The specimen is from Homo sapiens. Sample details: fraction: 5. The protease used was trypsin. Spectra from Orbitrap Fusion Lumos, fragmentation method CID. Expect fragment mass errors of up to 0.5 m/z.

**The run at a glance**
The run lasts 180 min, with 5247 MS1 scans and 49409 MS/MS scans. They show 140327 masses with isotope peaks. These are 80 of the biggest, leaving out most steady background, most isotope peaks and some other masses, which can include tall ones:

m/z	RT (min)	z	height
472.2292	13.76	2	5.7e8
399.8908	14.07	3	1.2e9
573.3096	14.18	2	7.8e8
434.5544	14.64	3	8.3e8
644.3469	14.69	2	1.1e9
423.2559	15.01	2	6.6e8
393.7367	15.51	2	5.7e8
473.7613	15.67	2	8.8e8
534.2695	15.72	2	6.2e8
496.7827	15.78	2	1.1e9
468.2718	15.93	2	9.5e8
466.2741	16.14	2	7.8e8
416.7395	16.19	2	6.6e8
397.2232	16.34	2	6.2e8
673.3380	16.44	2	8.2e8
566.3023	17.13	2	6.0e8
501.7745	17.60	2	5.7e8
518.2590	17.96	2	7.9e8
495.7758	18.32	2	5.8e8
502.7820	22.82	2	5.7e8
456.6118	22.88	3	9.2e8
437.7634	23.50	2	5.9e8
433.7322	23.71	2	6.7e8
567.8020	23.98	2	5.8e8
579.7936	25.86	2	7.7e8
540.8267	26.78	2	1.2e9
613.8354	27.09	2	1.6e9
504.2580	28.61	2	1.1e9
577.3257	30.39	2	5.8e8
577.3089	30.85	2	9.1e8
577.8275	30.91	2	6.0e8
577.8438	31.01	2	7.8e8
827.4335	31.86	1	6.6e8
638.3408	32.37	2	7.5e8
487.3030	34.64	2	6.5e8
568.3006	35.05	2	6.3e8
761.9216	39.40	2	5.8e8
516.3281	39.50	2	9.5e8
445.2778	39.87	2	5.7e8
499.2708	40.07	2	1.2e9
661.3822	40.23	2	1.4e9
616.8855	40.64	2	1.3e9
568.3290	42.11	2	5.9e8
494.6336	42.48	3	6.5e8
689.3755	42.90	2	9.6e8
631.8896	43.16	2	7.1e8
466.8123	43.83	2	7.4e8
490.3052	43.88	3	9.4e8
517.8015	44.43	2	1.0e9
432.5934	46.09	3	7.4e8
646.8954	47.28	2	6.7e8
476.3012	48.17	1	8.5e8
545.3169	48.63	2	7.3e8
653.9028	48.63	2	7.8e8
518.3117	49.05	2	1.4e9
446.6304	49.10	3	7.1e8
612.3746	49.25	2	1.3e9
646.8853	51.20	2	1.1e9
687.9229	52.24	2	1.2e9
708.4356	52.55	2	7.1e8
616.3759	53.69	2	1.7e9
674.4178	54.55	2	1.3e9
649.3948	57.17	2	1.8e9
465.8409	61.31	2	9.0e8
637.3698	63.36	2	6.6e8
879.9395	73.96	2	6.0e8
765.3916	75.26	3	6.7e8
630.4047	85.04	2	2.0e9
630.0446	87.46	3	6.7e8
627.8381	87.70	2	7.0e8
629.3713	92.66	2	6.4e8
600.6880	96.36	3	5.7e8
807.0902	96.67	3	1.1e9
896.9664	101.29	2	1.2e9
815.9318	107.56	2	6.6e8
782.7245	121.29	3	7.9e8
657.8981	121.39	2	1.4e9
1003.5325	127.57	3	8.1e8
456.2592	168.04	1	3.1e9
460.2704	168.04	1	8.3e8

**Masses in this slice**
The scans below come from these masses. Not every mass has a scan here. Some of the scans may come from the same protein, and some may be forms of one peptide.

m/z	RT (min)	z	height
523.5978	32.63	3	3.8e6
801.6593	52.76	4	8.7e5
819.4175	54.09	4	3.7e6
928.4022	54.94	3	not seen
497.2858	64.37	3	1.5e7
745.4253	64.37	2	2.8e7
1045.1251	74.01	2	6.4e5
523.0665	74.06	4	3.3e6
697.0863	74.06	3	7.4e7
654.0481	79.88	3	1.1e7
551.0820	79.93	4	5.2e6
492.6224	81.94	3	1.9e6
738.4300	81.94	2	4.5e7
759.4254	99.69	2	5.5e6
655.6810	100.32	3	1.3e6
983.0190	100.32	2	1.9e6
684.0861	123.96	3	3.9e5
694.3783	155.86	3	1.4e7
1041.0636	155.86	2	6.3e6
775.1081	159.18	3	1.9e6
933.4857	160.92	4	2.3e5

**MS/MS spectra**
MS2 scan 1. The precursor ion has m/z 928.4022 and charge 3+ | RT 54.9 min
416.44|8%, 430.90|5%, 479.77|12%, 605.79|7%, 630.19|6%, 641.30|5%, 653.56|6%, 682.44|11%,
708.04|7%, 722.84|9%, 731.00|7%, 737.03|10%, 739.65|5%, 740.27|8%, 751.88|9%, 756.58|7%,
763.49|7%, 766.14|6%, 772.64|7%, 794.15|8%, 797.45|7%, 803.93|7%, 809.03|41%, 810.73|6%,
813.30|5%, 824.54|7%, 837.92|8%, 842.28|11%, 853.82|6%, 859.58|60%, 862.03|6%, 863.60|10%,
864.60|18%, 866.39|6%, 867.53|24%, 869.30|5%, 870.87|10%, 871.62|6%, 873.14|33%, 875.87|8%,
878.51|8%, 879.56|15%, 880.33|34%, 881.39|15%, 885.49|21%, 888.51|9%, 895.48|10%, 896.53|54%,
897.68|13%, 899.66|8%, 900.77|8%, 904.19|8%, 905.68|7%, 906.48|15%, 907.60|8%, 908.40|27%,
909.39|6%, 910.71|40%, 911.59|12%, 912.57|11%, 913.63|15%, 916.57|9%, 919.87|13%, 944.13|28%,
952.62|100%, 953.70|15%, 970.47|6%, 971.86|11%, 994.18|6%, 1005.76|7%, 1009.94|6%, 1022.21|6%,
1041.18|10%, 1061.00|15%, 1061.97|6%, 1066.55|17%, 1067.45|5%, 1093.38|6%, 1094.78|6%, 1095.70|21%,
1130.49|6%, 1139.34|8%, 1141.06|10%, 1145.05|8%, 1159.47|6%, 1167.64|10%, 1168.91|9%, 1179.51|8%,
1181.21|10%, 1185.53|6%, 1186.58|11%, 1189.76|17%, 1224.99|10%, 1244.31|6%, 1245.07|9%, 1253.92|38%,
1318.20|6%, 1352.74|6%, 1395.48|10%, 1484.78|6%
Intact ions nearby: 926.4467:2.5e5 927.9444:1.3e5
Proposed sequence: [+229.1629]-LRTQDDGEDENNTWN[+0.9840]GNSTQQM (high, 85%); alternatively [+229.1629]-LRTQDDGEDENNTWNGN[+0.9840]STQQM (very low, 10%)
Peak annotations for the first candidate: 479.77 (b6²⁺), 751.88 (b11²⁺), 809.03 (b12²⁺), 859.58 (b13²⁺), 880.33 (y8), 881.39 (y8 iso1), 952.62 (b14²⁺), 1009.94 (b15²⁺), 1066.55 (y9), 1067.45 (y9 iso1), 1095.70 (b17²⁺), 1167.64 (y10), 1189.76 (b19²⁺), 1253.92 (b20²⁺), 1395.48 (y12)

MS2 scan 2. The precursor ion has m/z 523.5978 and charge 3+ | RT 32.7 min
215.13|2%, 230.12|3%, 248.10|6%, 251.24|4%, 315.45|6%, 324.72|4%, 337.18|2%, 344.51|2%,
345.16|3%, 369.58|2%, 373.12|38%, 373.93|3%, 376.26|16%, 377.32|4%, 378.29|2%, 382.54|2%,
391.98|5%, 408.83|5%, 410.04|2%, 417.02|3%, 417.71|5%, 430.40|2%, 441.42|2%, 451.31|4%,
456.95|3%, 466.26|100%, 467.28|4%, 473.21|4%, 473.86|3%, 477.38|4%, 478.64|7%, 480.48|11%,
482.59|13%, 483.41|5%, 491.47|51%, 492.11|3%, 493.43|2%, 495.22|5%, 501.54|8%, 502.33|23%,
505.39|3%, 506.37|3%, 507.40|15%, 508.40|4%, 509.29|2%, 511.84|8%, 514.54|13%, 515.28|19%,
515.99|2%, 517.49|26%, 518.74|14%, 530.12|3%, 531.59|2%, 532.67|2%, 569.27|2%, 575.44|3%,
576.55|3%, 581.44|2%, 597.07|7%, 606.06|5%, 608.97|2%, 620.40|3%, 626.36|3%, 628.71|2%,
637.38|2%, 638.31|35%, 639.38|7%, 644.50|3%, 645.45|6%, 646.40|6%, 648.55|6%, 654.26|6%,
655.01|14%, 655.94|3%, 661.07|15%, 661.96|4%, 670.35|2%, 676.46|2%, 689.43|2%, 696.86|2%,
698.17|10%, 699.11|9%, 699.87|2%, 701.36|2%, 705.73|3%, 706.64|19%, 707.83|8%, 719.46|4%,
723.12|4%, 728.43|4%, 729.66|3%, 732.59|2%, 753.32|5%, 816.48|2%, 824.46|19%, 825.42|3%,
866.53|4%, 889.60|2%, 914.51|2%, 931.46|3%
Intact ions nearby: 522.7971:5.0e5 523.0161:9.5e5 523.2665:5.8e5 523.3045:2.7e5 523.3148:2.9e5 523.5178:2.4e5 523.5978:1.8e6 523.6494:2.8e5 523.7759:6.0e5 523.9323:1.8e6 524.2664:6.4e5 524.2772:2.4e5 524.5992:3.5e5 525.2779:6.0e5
Proposed sequence: [+229.1629]-RDEDADMMK[+229.1629] (very high, 99%)
Peak annotations: 373.12 (b4²⁺), 376.26 (y1), 466.26 (b6²⁺), 507.40 (y2), 508.40 (y2 iso1), 638.31 (y3), 639.38 (y3 iso1), 753.32 (y4), 816.48 (b5), 824.46 (y5), 825.42 (y5 iso1), 931.46 (b6)

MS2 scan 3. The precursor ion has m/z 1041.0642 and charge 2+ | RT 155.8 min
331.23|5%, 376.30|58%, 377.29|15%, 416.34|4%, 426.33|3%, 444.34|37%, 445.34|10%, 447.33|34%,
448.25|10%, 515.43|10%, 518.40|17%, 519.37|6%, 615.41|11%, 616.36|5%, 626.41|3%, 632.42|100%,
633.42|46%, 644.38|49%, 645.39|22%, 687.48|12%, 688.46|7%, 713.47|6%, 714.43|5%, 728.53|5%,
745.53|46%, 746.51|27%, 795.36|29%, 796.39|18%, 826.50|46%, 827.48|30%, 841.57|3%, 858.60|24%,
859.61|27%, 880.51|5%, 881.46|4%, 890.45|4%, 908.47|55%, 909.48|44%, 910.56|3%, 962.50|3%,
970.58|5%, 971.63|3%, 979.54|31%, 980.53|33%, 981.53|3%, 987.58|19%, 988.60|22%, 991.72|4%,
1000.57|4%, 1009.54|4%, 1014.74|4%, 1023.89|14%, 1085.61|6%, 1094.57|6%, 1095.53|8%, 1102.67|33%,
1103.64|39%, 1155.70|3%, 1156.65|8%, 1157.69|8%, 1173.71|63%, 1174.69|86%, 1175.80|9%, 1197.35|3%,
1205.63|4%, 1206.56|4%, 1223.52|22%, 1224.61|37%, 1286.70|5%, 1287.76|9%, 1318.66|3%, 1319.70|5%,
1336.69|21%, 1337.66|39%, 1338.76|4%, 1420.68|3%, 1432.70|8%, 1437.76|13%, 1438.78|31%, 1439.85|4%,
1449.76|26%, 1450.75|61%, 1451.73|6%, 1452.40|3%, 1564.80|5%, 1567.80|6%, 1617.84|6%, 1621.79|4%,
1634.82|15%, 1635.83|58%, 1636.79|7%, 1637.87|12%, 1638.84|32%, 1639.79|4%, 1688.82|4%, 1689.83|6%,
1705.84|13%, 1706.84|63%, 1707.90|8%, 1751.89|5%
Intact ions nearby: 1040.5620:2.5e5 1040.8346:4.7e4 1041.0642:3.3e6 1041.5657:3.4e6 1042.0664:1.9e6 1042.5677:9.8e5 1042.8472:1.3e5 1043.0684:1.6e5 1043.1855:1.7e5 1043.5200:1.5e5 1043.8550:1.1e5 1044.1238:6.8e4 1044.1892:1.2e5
Proposed sequence: [+229.1629]-TIAEC[+47.9847]LADELINAAK[+229.1629] (high, 90%)
Peak annotations: 331.23 (b1), 376.30 (y1), 377.29 (y1 iso1), 416.34 (a2), 426.33 (b2-H2O), 444.34 (b2), 445.34 (b2 iso1), 447.33 (y2), 448.25 (y2 iso1), 515.43 (b3), 518.40 (y3), 519.37 (y3 iso1), 615.41 (y4-NH3), 626.41 (b4-H2O), 632.42 (y4), 633.42 (y4 iso1), 644.38 (b4), 645.39 (b4 iso1), 728.53 (y5-NH3), 745.53 (y5), 746.51 (y5 iso1), 795.36 (b5), 796.39 (b5 iso1), 841.57 (y6-NH3), 858.60 (y6), 880.51 (a6), 890.45 (b6-H2O), 908.47 (b6), 962.50 (b7-NH3), 970.58 (y7-NH3), 971.63 (y7-NH3 iso1), 979.54 (b7), 987.58 (y7), 1085.61 (y8-NH3), 1094.57 (b8), 1102.67 (y8), 1155.70 (y9-H2O), 1156.65 (y9-NH3), 1157.69 (y9-NH3 iso1), 1173.71 (y9), 1205.63 (b9-H2O), 1223.52 (b9), 1286.70 (y10), 1318.66 (b10-H2O), 1319.70 (b10-NH3), 1336.69 (b10), 1420.68 (y11-NH3), 1432.70 (b11-NH3), 1437.76 (y11), 1449.76 (b11), 1617.84 (b13-NH3), 1634.82 (b13), 1637.87 (y13), 1688.82 (b14-NH3), 1705.84 (b14)

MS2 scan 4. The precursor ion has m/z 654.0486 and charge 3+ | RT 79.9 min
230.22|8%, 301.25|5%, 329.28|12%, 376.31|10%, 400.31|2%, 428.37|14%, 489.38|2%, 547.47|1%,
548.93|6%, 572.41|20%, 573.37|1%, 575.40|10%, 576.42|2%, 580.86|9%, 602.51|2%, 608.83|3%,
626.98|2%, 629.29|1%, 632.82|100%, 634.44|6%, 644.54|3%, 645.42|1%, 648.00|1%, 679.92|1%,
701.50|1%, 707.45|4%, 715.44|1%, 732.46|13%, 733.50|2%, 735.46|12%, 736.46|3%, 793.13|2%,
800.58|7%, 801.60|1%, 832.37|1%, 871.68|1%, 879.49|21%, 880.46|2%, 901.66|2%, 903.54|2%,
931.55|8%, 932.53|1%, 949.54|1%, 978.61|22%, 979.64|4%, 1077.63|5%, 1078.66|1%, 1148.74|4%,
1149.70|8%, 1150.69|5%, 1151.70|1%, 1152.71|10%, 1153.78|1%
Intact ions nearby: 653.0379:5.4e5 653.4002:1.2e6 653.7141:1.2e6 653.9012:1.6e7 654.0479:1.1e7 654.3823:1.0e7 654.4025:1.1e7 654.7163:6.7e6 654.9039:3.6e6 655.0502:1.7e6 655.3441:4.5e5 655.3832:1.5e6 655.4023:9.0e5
Proposed sequence: [+229.1629]-M[+15.9949]NSDRVPDVVLIK[+229.1629] (very high, 99%)
Peak annotations: 376.31 (y1), 580.86 (b8²⁺), 634.44 (y9²⁺), 735.46 (y11²⁺), 800.58 (y5), 801.60 (y5 iso1), 931.55 (b6-NH3), 932.53 (b6-NH3 iso1)

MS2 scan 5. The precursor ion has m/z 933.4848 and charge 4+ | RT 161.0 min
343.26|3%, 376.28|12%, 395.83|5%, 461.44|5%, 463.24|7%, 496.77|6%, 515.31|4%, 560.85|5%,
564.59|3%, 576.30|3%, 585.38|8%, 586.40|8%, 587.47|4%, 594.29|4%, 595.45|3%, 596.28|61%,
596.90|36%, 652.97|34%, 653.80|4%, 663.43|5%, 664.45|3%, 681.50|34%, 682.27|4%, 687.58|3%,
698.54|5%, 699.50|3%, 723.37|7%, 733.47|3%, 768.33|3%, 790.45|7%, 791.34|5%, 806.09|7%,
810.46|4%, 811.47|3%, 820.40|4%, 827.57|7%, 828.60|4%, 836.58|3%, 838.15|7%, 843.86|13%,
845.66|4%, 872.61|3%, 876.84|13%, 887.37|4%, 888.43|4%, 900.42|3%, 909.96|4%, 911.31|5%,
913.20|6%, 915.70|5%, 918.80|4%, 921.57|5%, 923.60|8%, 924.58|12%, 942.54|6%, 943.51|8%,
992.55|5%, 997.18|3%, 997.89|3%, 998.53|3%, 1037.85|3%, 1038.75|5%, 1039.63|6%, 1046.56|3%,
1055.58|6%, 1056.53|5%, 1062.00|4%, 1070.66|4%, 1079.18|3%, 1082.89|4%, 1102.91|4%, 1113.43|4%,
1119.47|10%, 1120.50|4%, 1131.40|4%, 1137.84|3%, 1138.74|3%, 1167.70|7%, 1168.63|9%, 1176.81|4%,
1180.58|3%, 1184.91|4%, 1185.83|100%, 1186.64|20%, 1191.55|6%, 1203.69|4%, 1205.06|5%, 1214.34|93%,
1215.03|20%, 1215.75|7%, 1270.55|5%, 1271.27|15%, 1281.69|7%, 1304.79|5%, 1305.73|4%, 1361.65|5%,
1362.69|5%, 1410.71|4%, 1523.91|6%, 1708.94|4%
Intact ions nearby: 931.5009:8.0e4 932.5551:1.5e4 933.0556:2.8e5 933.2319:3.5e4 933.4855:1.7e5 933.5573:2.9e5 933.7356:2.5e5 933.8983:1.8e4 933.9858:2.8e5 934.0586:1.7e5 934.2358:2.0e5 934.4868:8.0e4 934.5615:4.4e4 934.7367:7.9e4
Proposed sequence: [+229.1629]-TAIAM[+15.9949]GMAQALGPDTPFTAIAGSEIFSLEMSK[+229.1629] (high, 95%)
Peak annotations: 376.28 (y1), 463.24 (y2), 515.31 (b3), 594.29 (y3), 596.28 (b10²⁺), 652.97 (b11²⁺), 681.50 (b12²⁺), 723.37 (y4), 733.47 (b5), 790.45 (b6), 836.58 (y5), 921.57 (b7), 923.60 (y6), 992.55 (b8), 1185.83 (y20²⁺), 1191.55 (b10), 1214.34 (y21²⁺), 1304.79 (b11), 1305.73 (b11 iso1)

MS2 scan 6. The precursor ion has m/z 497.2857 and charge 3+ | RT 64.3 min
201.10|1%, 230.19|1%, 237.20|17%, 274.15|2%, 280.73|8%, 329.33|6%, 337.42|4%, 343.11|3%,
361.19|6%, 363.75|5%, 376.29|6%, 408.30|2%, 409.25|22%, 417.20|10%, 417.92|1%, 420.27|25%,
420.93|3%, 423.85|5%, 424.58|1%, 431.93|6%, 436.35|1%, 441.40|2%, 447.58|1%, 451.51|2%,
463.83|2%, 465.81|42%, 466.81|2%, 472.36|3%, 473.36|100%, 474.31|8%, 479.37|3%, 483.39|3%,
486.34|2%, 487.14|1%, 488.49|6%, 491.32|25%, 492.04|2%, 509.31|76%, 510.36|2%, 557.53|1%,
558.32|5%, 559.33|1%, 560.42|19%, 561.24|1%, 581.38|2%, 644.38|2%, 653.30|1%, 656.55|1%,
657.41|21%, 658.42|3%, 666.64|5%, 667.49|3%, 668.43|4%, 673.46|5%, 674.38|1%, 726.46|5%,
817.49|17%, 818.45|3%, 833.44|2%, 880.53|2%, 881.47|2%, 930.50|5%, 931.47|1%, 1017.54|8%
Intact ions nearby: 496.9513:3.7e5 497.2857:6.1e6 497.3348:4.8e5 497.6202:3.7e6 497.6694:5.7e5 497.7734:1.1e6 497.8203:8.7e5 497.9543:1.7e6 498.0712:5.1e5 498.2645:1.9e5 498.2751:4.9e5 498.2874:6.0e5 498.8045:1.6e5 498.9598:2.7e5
Proposed sequence: [+229.1629]-DNVVC[+57.0215]LSPK[+229.1629] (very high, 99%)
Peak annotations: 237.20 (y2²⁺), 280.73 (y3²⁺), 337.42 (y4²⁺), 376.29 (y1), 409.25 (b5²⁺), 417.20 (y5²⁺), 465.81 (b6²⁺), 473.36 (y2), 474.31 (y2 iso1), 491.32 (precursor-H2O³⁺), 509.31 (b7²⁺), 558.32 (b3), 559.33 (b3 iso1), 560.42 (y3), 561.24 (y3 iso1), 657.41 (b4), 658.42 (b4 iso1), 673.46 (y4), 674.38 (y4 iso1), 817.49 (b5), 818.45 (b5 iso1), 833.44 (y5), 930.50 (b6), 931.47 (b6 iso1), 1017.54 (b7)

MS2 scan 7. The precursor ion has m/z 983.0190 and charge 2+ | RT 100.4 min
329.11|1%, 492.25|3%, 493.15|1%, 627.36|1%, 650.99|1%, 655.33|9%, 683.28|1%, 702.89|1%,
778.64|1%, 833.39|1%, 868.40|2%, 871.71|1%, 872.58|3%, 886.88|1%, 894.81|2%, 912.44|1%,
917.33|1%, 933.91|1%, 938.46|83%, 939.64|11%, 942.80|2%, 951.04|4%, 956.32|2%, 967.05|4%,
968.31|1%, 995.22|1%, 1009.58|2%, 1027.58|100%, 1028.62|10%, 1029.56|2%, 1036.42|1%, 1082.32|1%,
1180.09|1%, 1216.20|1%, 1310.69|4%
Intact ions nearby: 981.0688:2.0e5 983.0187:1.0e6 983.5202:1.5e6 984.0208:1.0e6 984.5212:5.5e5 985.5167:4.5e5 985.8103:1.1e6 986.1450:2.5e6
Proposed sequence: [+229.1629]-VYYPADPPPYIDGIR (high, 90%)
Peak annotations: 492.25 (b2), 655.33 (b3), 938.46 (b6), 939.64 (b6 iso1), 1009.58 (y9-H2O), 1027.58 (y9), 1028.62 (y9 iso1), 1310.69 (y12)

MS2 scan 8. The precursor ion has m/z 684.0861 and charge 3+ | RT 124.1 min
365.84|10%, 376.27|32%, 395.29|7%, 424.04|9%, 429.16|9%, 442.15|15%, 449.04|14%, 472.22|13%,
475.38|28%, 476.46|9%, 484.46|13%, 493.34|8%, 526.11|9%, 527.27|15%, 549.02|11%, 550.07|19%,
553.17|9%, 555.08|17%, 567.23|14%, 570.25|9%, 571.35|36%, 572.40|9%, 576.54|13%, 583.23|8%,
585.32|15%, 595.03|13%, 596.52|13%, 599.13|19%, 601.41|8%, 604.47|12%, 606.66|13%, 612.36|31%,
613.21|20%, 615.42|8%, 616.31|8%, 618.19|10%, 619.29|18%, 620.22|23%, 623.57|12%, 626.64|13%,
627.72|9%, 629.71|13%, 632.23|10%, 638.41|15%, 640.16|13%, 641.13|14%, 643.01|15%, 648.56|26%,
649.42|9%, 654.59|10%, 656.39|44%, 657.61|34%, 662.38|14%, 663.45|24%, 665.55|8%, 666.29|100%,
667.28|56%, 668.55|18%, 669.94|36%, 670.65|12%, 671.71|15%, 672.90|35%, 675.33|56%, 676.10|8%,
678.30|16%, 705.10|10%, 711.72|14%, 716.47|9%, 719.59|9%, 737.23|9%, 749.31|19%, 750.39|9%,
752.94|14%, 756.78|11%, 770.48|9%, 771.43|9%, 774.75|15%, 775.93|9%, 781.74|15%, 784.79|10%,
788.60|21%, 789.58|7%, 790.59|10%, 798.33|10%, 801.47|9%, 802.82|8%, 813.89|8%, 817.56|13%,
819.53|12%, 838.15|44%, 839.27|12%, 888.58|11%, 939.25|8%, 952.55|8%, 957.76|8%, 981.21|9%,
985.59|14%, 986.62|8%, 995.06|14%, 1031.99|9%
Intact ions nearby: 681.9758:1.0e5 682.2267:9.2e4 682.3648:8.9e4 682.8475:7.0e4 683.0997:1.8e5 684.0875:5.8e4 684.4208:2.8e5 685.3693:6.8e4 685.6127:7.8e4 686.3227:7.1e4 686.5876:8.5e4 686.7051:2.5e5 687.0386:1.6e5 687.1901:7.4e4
Proposed sequence: [+229.1629]-ELFPTPALLQVHVK[+229.1629] (very high, 99%)
Peak annotations: 376.27 (y1), 472.22 (b2), 475.38 (y2), 476.46 (y2 iso1), 493.34 (b7²⁺), 550.07 (b8²⁺), 601.41 (b3-H2O), 612.36 (y3), 619.29 (b3), 670.65 (b10²⁺), 716.47 (b4 or y11²⁺), 788.60 (b12²⁺), 817.56 (b5), 838.15 (b13²⁺), 952.55 (y6), 985.59 (b7), 986.62 (b7 iso1)

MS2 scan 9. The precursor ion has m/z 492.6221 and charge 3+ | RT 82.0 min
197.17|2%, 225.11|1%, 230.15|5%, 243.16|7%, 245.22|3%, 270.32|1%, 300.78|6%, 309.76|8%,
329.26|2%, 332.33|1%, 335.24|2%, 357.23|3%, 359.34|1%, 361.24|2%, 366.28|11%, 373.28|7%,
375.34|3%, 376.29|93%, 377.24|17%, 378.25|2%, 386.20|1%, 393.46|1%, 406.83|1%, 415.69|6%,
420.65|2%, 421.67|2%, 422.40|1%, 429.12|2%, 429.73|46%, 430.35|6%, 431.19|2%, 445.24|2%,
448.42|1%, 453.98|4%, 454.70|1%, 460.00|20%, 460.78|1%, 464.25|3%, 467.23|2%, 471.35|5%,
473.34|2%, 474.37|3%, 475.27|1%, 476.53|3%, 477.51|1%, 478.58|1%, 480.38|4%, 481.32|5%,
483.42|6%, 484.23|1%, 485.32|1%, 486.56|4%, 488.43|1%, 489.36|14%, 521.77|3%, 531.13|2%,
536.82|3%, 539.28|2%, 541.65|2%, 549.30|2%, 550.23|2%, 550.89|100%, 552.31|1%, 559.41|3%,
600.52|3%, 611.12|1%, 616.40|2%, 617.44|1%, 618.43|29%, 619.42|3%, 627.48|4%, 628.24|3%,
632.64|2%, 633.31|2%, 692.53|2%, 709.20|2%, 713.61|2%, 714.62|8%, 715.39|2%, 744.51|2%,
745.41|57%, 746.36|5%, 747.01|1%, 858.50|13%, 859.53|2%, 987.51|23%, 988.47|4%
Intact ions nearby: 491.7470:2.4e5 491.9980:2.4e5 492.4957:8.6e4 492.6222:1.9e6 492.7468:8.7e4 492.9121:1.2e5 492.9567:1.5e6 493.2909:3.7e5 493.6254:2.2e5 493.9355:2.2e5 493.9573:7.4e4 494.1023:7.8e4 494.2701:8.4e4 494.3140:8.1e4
Proposed sequence: [+229.1629]-MPTGEIEIK[+229.1629] (very high, 99%)
Peak annotations: 245.22 (y2²⁺), 309.76 (y3²⁺), 366.28 (y4²⁺), 373.28 (b5²⁺), 376.29 (y1), 377.24 (y1 iso1), 429.73 (b6²⁺), 471.35 (y2-H2O), 489.36 (y2), 550.89 (b8²⁺), 559.41 (b3), 618.43 (y3), 619.42 (y3 iso1), 745.41 (b5), 746.36 (b5 iso1), 858.50 (b6), 859.53 (b6 iso1), 987.51 (b7), 988.47 (b7 iso1)

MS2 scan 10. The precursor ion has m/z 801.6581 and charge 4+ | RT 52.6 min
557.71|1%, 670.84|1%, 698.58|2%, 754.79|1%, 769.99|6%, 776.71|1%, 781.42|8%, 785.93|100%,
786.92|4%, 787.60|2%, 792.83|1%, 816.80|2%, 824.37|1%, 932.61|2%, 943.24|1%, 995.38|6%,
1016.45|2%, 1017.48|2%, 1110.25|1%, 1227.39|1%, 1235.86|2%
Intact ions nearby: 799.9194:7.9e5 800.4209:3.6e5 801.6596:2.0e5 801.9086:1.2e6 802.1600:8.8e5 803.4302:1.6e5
Proposed sequence: [+229.1629]-M[+15.9949]K[+229.1629]PPGGESSNLFGSPEEATPSSRPNR (high, 85%); alternatively [+229.1629]-MK[+229.1629]PP[+15.9949]GGESSNLFGSPEEATPSSRPNR (very low, 5%)
Peak annotations for the first candidate: 785.93 (y23-H2O³⁺), 816.80 (y15²⁺), 1017.48 (y19²⁺)

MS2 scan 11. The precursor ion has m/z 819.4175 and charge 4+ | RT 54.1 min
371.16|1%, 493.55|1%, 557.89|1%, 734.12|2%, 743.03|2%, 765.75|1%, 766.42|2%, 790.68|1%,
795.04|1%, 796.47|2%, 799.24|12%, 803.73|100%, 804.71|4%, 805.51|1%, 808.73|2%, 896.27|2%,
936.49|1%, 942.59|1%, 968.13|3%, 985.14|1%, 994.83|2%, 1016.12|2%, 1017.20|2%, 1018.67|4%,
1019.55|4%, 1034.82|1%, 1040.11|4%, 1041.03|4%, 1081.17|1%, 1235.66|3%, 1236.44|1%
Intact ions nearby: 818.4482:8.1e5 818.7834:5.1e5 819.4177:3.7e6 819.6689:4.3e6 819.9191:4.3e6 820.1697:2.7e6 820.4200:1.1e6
Proposed sequence: [+229.1629]-AM[+15.9949]K[+229.1629]PPGGESSNLFGSPEEATPSSRPNR (high, 90%)
Peak annotations: 968.13 (b15²⁺), 1235.66 (y24²⁺)

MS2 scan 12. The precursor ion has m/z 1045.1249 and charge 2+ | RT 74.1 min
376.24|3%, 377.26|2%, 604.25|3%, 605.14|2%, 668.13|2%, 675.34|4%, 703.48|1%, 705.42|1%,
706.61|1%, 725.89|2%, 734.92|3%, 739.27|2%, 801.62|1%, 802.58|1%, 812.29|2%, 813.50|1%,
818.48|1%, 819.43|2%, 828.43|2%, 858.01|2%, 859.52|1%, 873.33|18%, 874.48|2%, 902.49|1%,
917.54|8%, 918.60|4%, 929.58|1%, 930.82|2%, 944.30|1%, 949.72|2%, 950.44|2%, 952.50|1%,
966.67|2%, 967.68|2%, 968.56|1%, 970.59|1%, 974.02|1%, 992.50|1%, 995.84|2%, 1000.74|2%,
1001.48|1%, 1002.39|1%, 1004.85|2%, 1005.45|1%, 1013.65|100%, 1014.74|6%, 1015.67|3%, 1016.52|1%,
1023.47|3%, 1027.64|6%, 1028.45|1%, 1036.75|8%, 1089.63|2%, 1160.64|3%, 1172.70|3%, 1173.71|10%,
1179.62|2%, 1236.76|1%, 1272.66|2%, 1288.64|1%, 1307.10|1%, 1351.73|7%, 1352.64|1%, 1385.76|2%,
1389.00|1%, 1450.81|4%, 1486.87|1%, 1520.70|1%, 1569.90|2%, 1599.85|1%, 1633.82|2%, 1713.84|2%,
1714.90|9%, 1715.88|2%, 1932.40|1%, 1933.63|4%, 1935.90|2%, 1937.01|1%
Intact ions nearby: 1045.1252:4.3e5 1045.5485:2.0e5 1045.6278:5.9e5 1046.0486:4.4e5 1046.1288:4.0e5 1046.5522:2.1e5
Proposed sequence: [+229.1629]-DK[+229.1629]VQAGDVITIDK[+229.1629] (very high, 99%)
Peak annotations: 376.24 (y1), 604.25 (y3), 705.42 (y4), 873.33 (y12²⁺), 917.54 (y6), 918.60 (y6 iso1), 1089.63 (y8), 1160.64 (y9), 1172.70 (b7)

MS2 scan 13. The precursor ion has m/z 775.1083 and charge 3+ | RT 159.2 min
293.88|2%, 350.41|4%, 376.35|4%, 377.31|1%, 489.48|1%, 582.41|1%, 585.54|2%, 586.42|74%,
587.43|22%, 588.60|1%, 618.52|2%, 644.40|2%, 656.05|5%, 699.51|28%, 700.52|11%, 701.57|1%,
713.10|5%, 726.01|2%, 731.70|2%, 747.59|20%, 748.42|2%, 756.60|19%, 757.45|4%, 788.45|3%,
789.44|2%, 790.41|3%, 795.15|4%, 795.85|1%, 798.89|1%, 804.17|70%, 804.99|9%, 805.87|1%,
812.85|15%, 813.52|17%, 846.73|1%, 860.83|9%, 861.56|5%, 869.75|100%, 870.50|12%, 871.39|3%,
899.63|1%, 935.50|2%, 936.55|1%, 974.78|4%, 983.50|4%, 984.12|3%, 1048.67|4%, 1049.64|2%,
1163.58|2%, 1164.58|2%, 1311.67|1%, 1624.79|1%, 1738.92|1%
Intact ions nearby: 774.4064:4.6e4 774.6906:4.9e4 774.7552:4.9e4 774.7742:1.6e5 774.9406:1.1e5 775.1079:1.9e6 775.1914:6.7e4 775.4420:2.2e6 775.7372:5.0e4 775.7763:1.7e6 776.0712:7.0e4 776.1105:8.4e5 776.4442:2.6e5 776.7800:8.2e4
Proposed sequence: [+229.1629]-QEGPFFLDFNSIIPIK[+229.1629] (very high, 99%)
Peak annotations: 350.41 (y4²⁺), 376.35 (y1), 377.31 (y1 iso1), 586.42 (y3), 587.43 (y3 iso1), 656.05 (b9²⁺), 699.51 (y4), 700.52 (y4 iso1), 713.10 (b10²⁺), 747.59 (b11-H2O²⁺), 756.60 (b11²⁺), 788.45 (b5), 789.44 (b5 iso1), 804.17 (b12-H2O²⁺), 812.85 (b12²⁺), 860.83 (b13-H2O²⁺), 869.75 (b13²⁺), 899.63 (y6), 935.50 (b6), 936.55 (b6 iso1), 983.50 (y15²⁺), 1048.67 (b7), 1049.64 (b7 iso1), 1163.58 (b8), 1164.58 (b8 iso1)

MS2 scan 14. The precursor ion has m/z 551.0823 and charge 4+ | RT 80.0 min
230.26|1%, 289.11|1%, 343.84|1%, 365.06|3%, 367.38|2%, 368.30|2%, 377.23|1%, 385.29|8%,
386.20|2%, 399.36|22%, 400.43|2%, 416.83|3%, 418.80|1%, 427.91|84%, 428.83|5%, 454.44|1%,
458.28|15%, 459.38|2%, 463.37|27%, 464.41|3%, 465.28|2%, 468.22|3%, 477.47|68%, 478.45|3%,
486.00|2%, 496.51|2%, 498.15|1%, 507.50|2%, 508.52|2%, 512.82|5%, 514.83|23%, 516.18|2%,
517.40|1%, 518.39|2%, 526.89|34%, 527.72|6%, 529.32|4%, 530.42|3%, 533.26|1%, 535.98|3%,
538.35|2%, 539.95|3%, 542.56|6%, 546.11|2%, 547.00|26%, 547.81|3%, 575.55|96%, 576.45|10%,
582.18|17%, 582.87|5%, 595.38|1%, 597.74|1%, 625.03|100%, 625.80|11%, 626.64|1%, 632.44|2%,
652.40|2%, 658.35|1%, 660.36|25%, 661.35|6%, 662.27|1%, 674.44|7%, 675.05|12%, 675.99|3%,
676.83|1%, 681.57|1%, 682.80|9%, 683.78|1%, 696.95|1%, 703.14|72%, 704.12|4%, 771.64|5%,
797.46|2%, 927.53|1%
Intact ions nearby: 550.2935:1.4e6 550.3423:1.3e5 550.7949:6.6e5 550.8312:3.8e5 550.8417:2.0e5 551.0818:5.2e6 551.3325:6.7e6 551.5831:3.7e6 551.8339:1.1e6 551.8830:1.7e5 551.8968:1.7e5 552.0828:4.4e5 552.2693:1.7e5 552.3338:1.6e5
Proposed sequence: [+229.1629]-IDAMHGVVGPYVK[+229.1629]K[+229.1629] (very high, 99%)
Peak annotations: 367.38 (y2²⁺), 399.36 (b5²⁺), 427.91 (b6²⁺), 458.28 (b2), 459.38 (b2 iso1), 477.47 (b7²⁺), 514.83 (y10³⁺), 526.89 (b8²⁺), 529.32 (b3), 575.55 (y6²⁺), 582.18 (y12³⁺), 625.03 (y7²⁺), 660.36 (b4), 661.35 (b4 iso1), 674.44 (y8²⁺), 703.14 (y9²⁺), 771.64 (y10²⁺), 797.46 (b5)

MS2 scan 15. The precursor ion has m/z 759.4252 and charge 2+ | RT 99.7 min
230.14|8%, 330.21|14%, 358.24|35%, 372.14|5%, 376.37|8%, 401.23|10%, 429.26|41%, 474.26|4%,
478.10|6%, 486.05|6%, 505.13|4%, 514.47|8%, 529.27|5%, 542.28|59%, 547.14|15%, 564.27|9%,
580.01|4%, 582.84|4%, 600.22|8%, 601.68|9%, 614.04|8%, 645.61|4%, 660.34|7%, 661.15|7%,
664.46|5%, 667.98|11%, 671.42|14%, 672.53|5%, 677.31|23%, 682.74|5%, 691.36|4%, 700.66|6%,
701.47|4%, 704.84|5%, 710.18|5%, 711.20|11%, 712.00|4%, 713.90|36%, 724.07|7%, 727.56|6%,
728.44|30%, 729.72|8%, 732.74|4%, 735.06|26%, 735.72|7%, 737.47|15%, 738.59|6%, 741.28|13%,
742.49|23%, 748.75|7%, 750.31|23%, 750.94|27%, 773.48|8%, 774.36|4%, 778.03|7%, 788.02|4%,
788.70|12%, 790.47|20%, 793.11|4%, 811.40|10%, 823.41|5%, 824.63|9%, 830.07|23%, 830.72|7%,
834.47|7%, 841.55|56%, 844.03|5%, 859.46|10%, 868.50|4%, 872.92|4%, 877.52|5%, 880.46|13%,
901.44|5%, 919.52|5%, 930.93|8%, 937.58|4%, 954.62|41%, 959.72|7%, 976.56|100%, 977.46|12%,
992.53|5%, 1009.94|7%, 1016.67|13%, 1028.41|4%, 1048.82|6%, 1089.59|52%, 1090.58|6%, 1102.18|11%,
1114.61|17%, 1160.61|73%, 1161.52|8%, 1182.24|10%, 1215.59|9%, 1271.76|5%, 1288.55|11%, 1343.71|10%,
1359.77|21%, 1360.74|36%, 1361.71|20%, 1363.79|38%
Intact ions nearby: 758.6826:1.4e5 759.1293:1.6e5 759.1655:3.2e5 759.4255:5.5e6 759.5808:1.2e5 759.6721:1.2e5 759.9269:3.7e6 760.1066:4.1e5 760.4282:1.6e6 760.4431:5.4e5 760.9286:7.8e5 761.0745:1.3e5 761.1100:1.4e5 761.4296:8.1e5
Proposed sequence: [+229.1629]-QAIWLLC[+57.0215]TGAR (very high, 99%)
Peak annotations: 330.21 (a1), 358.24 (b1), 401.23 (a2), 429.26 (b2), 514.47 (a3), 542.28 (b3), 547.14 (y5-NH3), 564.27 (y5), 660.34 (y6-NH3), 677.31 (y6), 728.44 (b4), 750.31 (precursor-H2O²⁺), 773.48 (y7-NH3), 774.36 (y7-NH3 iso1), 790.47 (y7), 841.55 (b5), 937.58 (b6-NH3), 954.62 (b6), 976.56 (y8), 977.46 (y8 iso1), 1089.59 (y9), 1090.58 (y9 iso1), 1114.61 (b7), 1160.61 (y10), 1161.52 (y10 iso1), 1215.59 (b8), 1343.71 (b10)

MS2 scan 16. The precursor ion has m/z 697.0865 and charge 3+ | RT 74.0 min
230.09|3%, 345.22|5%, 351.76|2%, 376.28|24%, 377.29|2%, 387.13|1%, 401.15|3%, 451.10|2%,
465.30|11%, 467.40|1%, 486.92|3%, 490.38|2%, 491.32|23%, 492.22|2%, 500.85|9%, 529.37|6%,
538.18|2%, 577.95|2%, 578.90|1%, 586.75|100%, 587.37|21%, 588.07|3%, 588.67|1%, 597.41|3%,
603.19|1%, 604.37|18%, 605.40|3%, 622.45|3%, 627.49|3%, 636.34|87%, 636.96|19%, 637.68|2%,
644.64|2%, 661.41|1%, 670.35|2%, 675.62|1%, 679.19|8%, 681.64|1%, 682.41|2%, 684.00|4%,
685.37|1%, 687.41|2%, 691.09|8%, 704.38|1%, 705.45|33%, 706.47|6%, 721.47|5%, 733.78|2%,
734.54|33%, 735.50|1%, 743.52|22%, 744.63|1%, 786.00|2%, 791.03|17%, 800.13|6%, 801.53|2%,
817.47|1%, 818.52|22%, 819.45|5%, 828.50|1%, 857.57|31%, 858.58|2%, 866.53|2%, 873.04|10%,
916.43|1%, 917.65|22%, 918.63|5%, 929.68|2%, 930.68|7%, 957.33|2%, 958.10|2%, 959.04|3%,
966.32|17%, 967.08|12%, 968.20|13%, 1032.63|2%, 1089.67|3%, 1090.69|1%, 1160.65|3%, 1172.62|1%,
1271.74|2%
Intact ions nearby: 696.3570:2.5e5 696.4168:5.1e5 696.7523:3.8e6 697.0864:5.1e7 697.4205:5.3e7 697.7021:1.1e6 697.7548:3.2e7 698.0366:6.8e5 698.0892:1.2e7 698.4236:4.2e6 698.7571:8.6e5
Same neutral mass as scan 12, at another charge and at about the same time. Shared peaks include scan 12's y1, y3, y4, y6, y8, y9 and y12²⁺.
Proposed sequence: [+229.1629]-DK[+229.1629]VQAGDVITIDK[+229.1629] (very high, 99%)
Peak annotations: 345.22 (b1), 351.76 (b2²⁺), 376.28 (y1), 377.29 (y1 iso1), 465.30 (b4²⁺), 491.32 (y2), 492.22 (y2 iso1), 500.85 (b5²⁺), 529.37 (b6²⁺), 586.75 (b7²⁺), 604.37 (y3), 605.40 (y3 iso1), 627.49 (b8-H2O²⁺), 636.34 (b8²⁺), 684.00 (b9-H2O²⁺), 691.09 (precursor-H2O³⁺), 705.45 (y4), 706.47 (y4 iso1), 734.54 (b10-H2O²⁺), 743.52 (b10²⁺), 791.03 (b11-H2O²⁺), 800.13 (b11²⁺), 818.52 (y5), 819.45 (y5 iso1), 857.57 (b12²⁺), 873.04 (y12²⁺), 917.65 (y6), 918.63 (y6 iso1), 1032.63 (y7), 1089.67 (y8), 1090.69 (y8 iso1), 1160.65 (y9), 1271.74 (b8)

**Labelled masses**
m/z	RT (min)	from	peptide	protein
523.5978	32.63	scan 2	[+229.1629]-RDEDADMMK[+229.1629]	C9orf78
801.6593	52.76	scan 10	[+229.1629]-M[+15.9949]K[+229.1629]PPGGESSNLFGSPEEATPSSRPNR (site uncertain)	JPT2
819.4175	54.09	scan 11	[+229.1629]-AM[+15.9949]K[+229.1629]PPGGESSNLFGSPEEATPSSRPNR	JPT2
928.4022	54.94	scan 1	[+229.1629]-LRTQDDGEDENNTWN[+0.9840]GNSTQQM (site uncertain)	UBXN4
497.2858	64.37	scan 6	[+229.1629]-DNVVC[+57.0215]LSPK[+229.1629]	NMD3
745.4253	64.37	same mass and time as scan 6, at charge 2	[+229.1629]-DNVVC[+57.0215]LSPK[+229.1629]	NMD3
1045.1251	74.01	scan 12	[+229.1629]-DK[+229.1629]VQAGDVITIDK[+229.1629]	RUVBL2
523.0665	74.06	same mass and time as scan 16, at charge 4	[+229.1629]-DK[+229.1629]VQAGDVITIDK[+229.1629]	RUVBL2
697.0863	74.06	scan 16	[+229.1629]-DK[+229.1629]VQAGDVITIDK[+229.1629]	RUVBL2
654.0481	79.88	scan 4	[+229.1629]-M[+15.9949]NSDRVPDVVLIK[+229.1629]	NMD3
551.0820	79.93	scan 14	[+229.1629]-IDAMHGVVGPYVK[+229.1629]K[+229.1629]	PGM1
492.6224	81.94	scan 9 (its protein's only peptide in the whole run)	[+229.1629]-MPTGEIEIK[+229.1629]	DARS2 (rests on one peptide)
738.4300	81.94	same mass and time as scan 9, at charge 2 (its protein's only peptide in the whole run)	[+229.1629]-MPTGEIEIK[+229.1629]	DARS2 (rests on one peptide)
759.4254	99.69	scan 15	[+229.1629]-QAIWLLC[+57.0215]TGAR	RPS5
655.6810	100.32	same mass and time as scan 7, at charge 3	[+229.1629]-VYYPADPPPYIDGIR	CAPN7
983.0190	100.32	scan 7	[+229.1629]-VYYPADPPPYIDGIR	CAPN7
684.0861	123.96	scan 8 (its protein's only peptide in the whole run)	[+229.1629]-ELFPTPALLQVHVK[+229.1629]	ZBTB40 (rests on one peptide)
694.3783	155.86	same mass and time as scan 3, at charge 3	[+229.1629]-TIAEC[+47.9847]LADELINAAK[+229.1629]	RPS5
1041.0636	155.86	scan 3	[+229.1629]-TIAEC[+47.9847]LADELINAAK[+229.1629]	RPS5
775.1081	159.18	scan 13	[+229.1629]-QEGPFFLDFNSIIPIK[+229.1629]	CAPN7
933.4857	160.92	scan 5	[+229.1629]-TAIAM[+15.9949]GMAQALGPDTPFTAIAGSEIFSLEMSK[+229.1629]	RUVBL2

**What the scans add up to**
- Scans 3 and 15: 2 peptides of Small ribosomal subunit protein uS7 (RPS5, P46782). These scans cover residues 149-159 and 168-182 of its 204 residues.
- Scans 4 and 6: 2 peptides of 60S ribosomal export protein NMD3 (NMD3, Q96D46). These scans cover residues 252-260 and 393-405 of its 503 residues.
- Scans 5, 12 and 16: 2 peptides of RuvB-like 2 (RUVBL2, Q9Y230). These scans cover residues 84-115 and 185-197 of its 463 residues.
- Scans 7 and 13: 2 peptides of Calpain-7 (CAPN7, Q9Y6W3). These scans cover residues 618-632 and 793-808 of its 813 residues.
- Scans 10 and 11: 2 peptides of Jupiter microtubule associated homolog 2 (JPT2, Q9H910). These scans cover residues 16-42 of its 190 residues.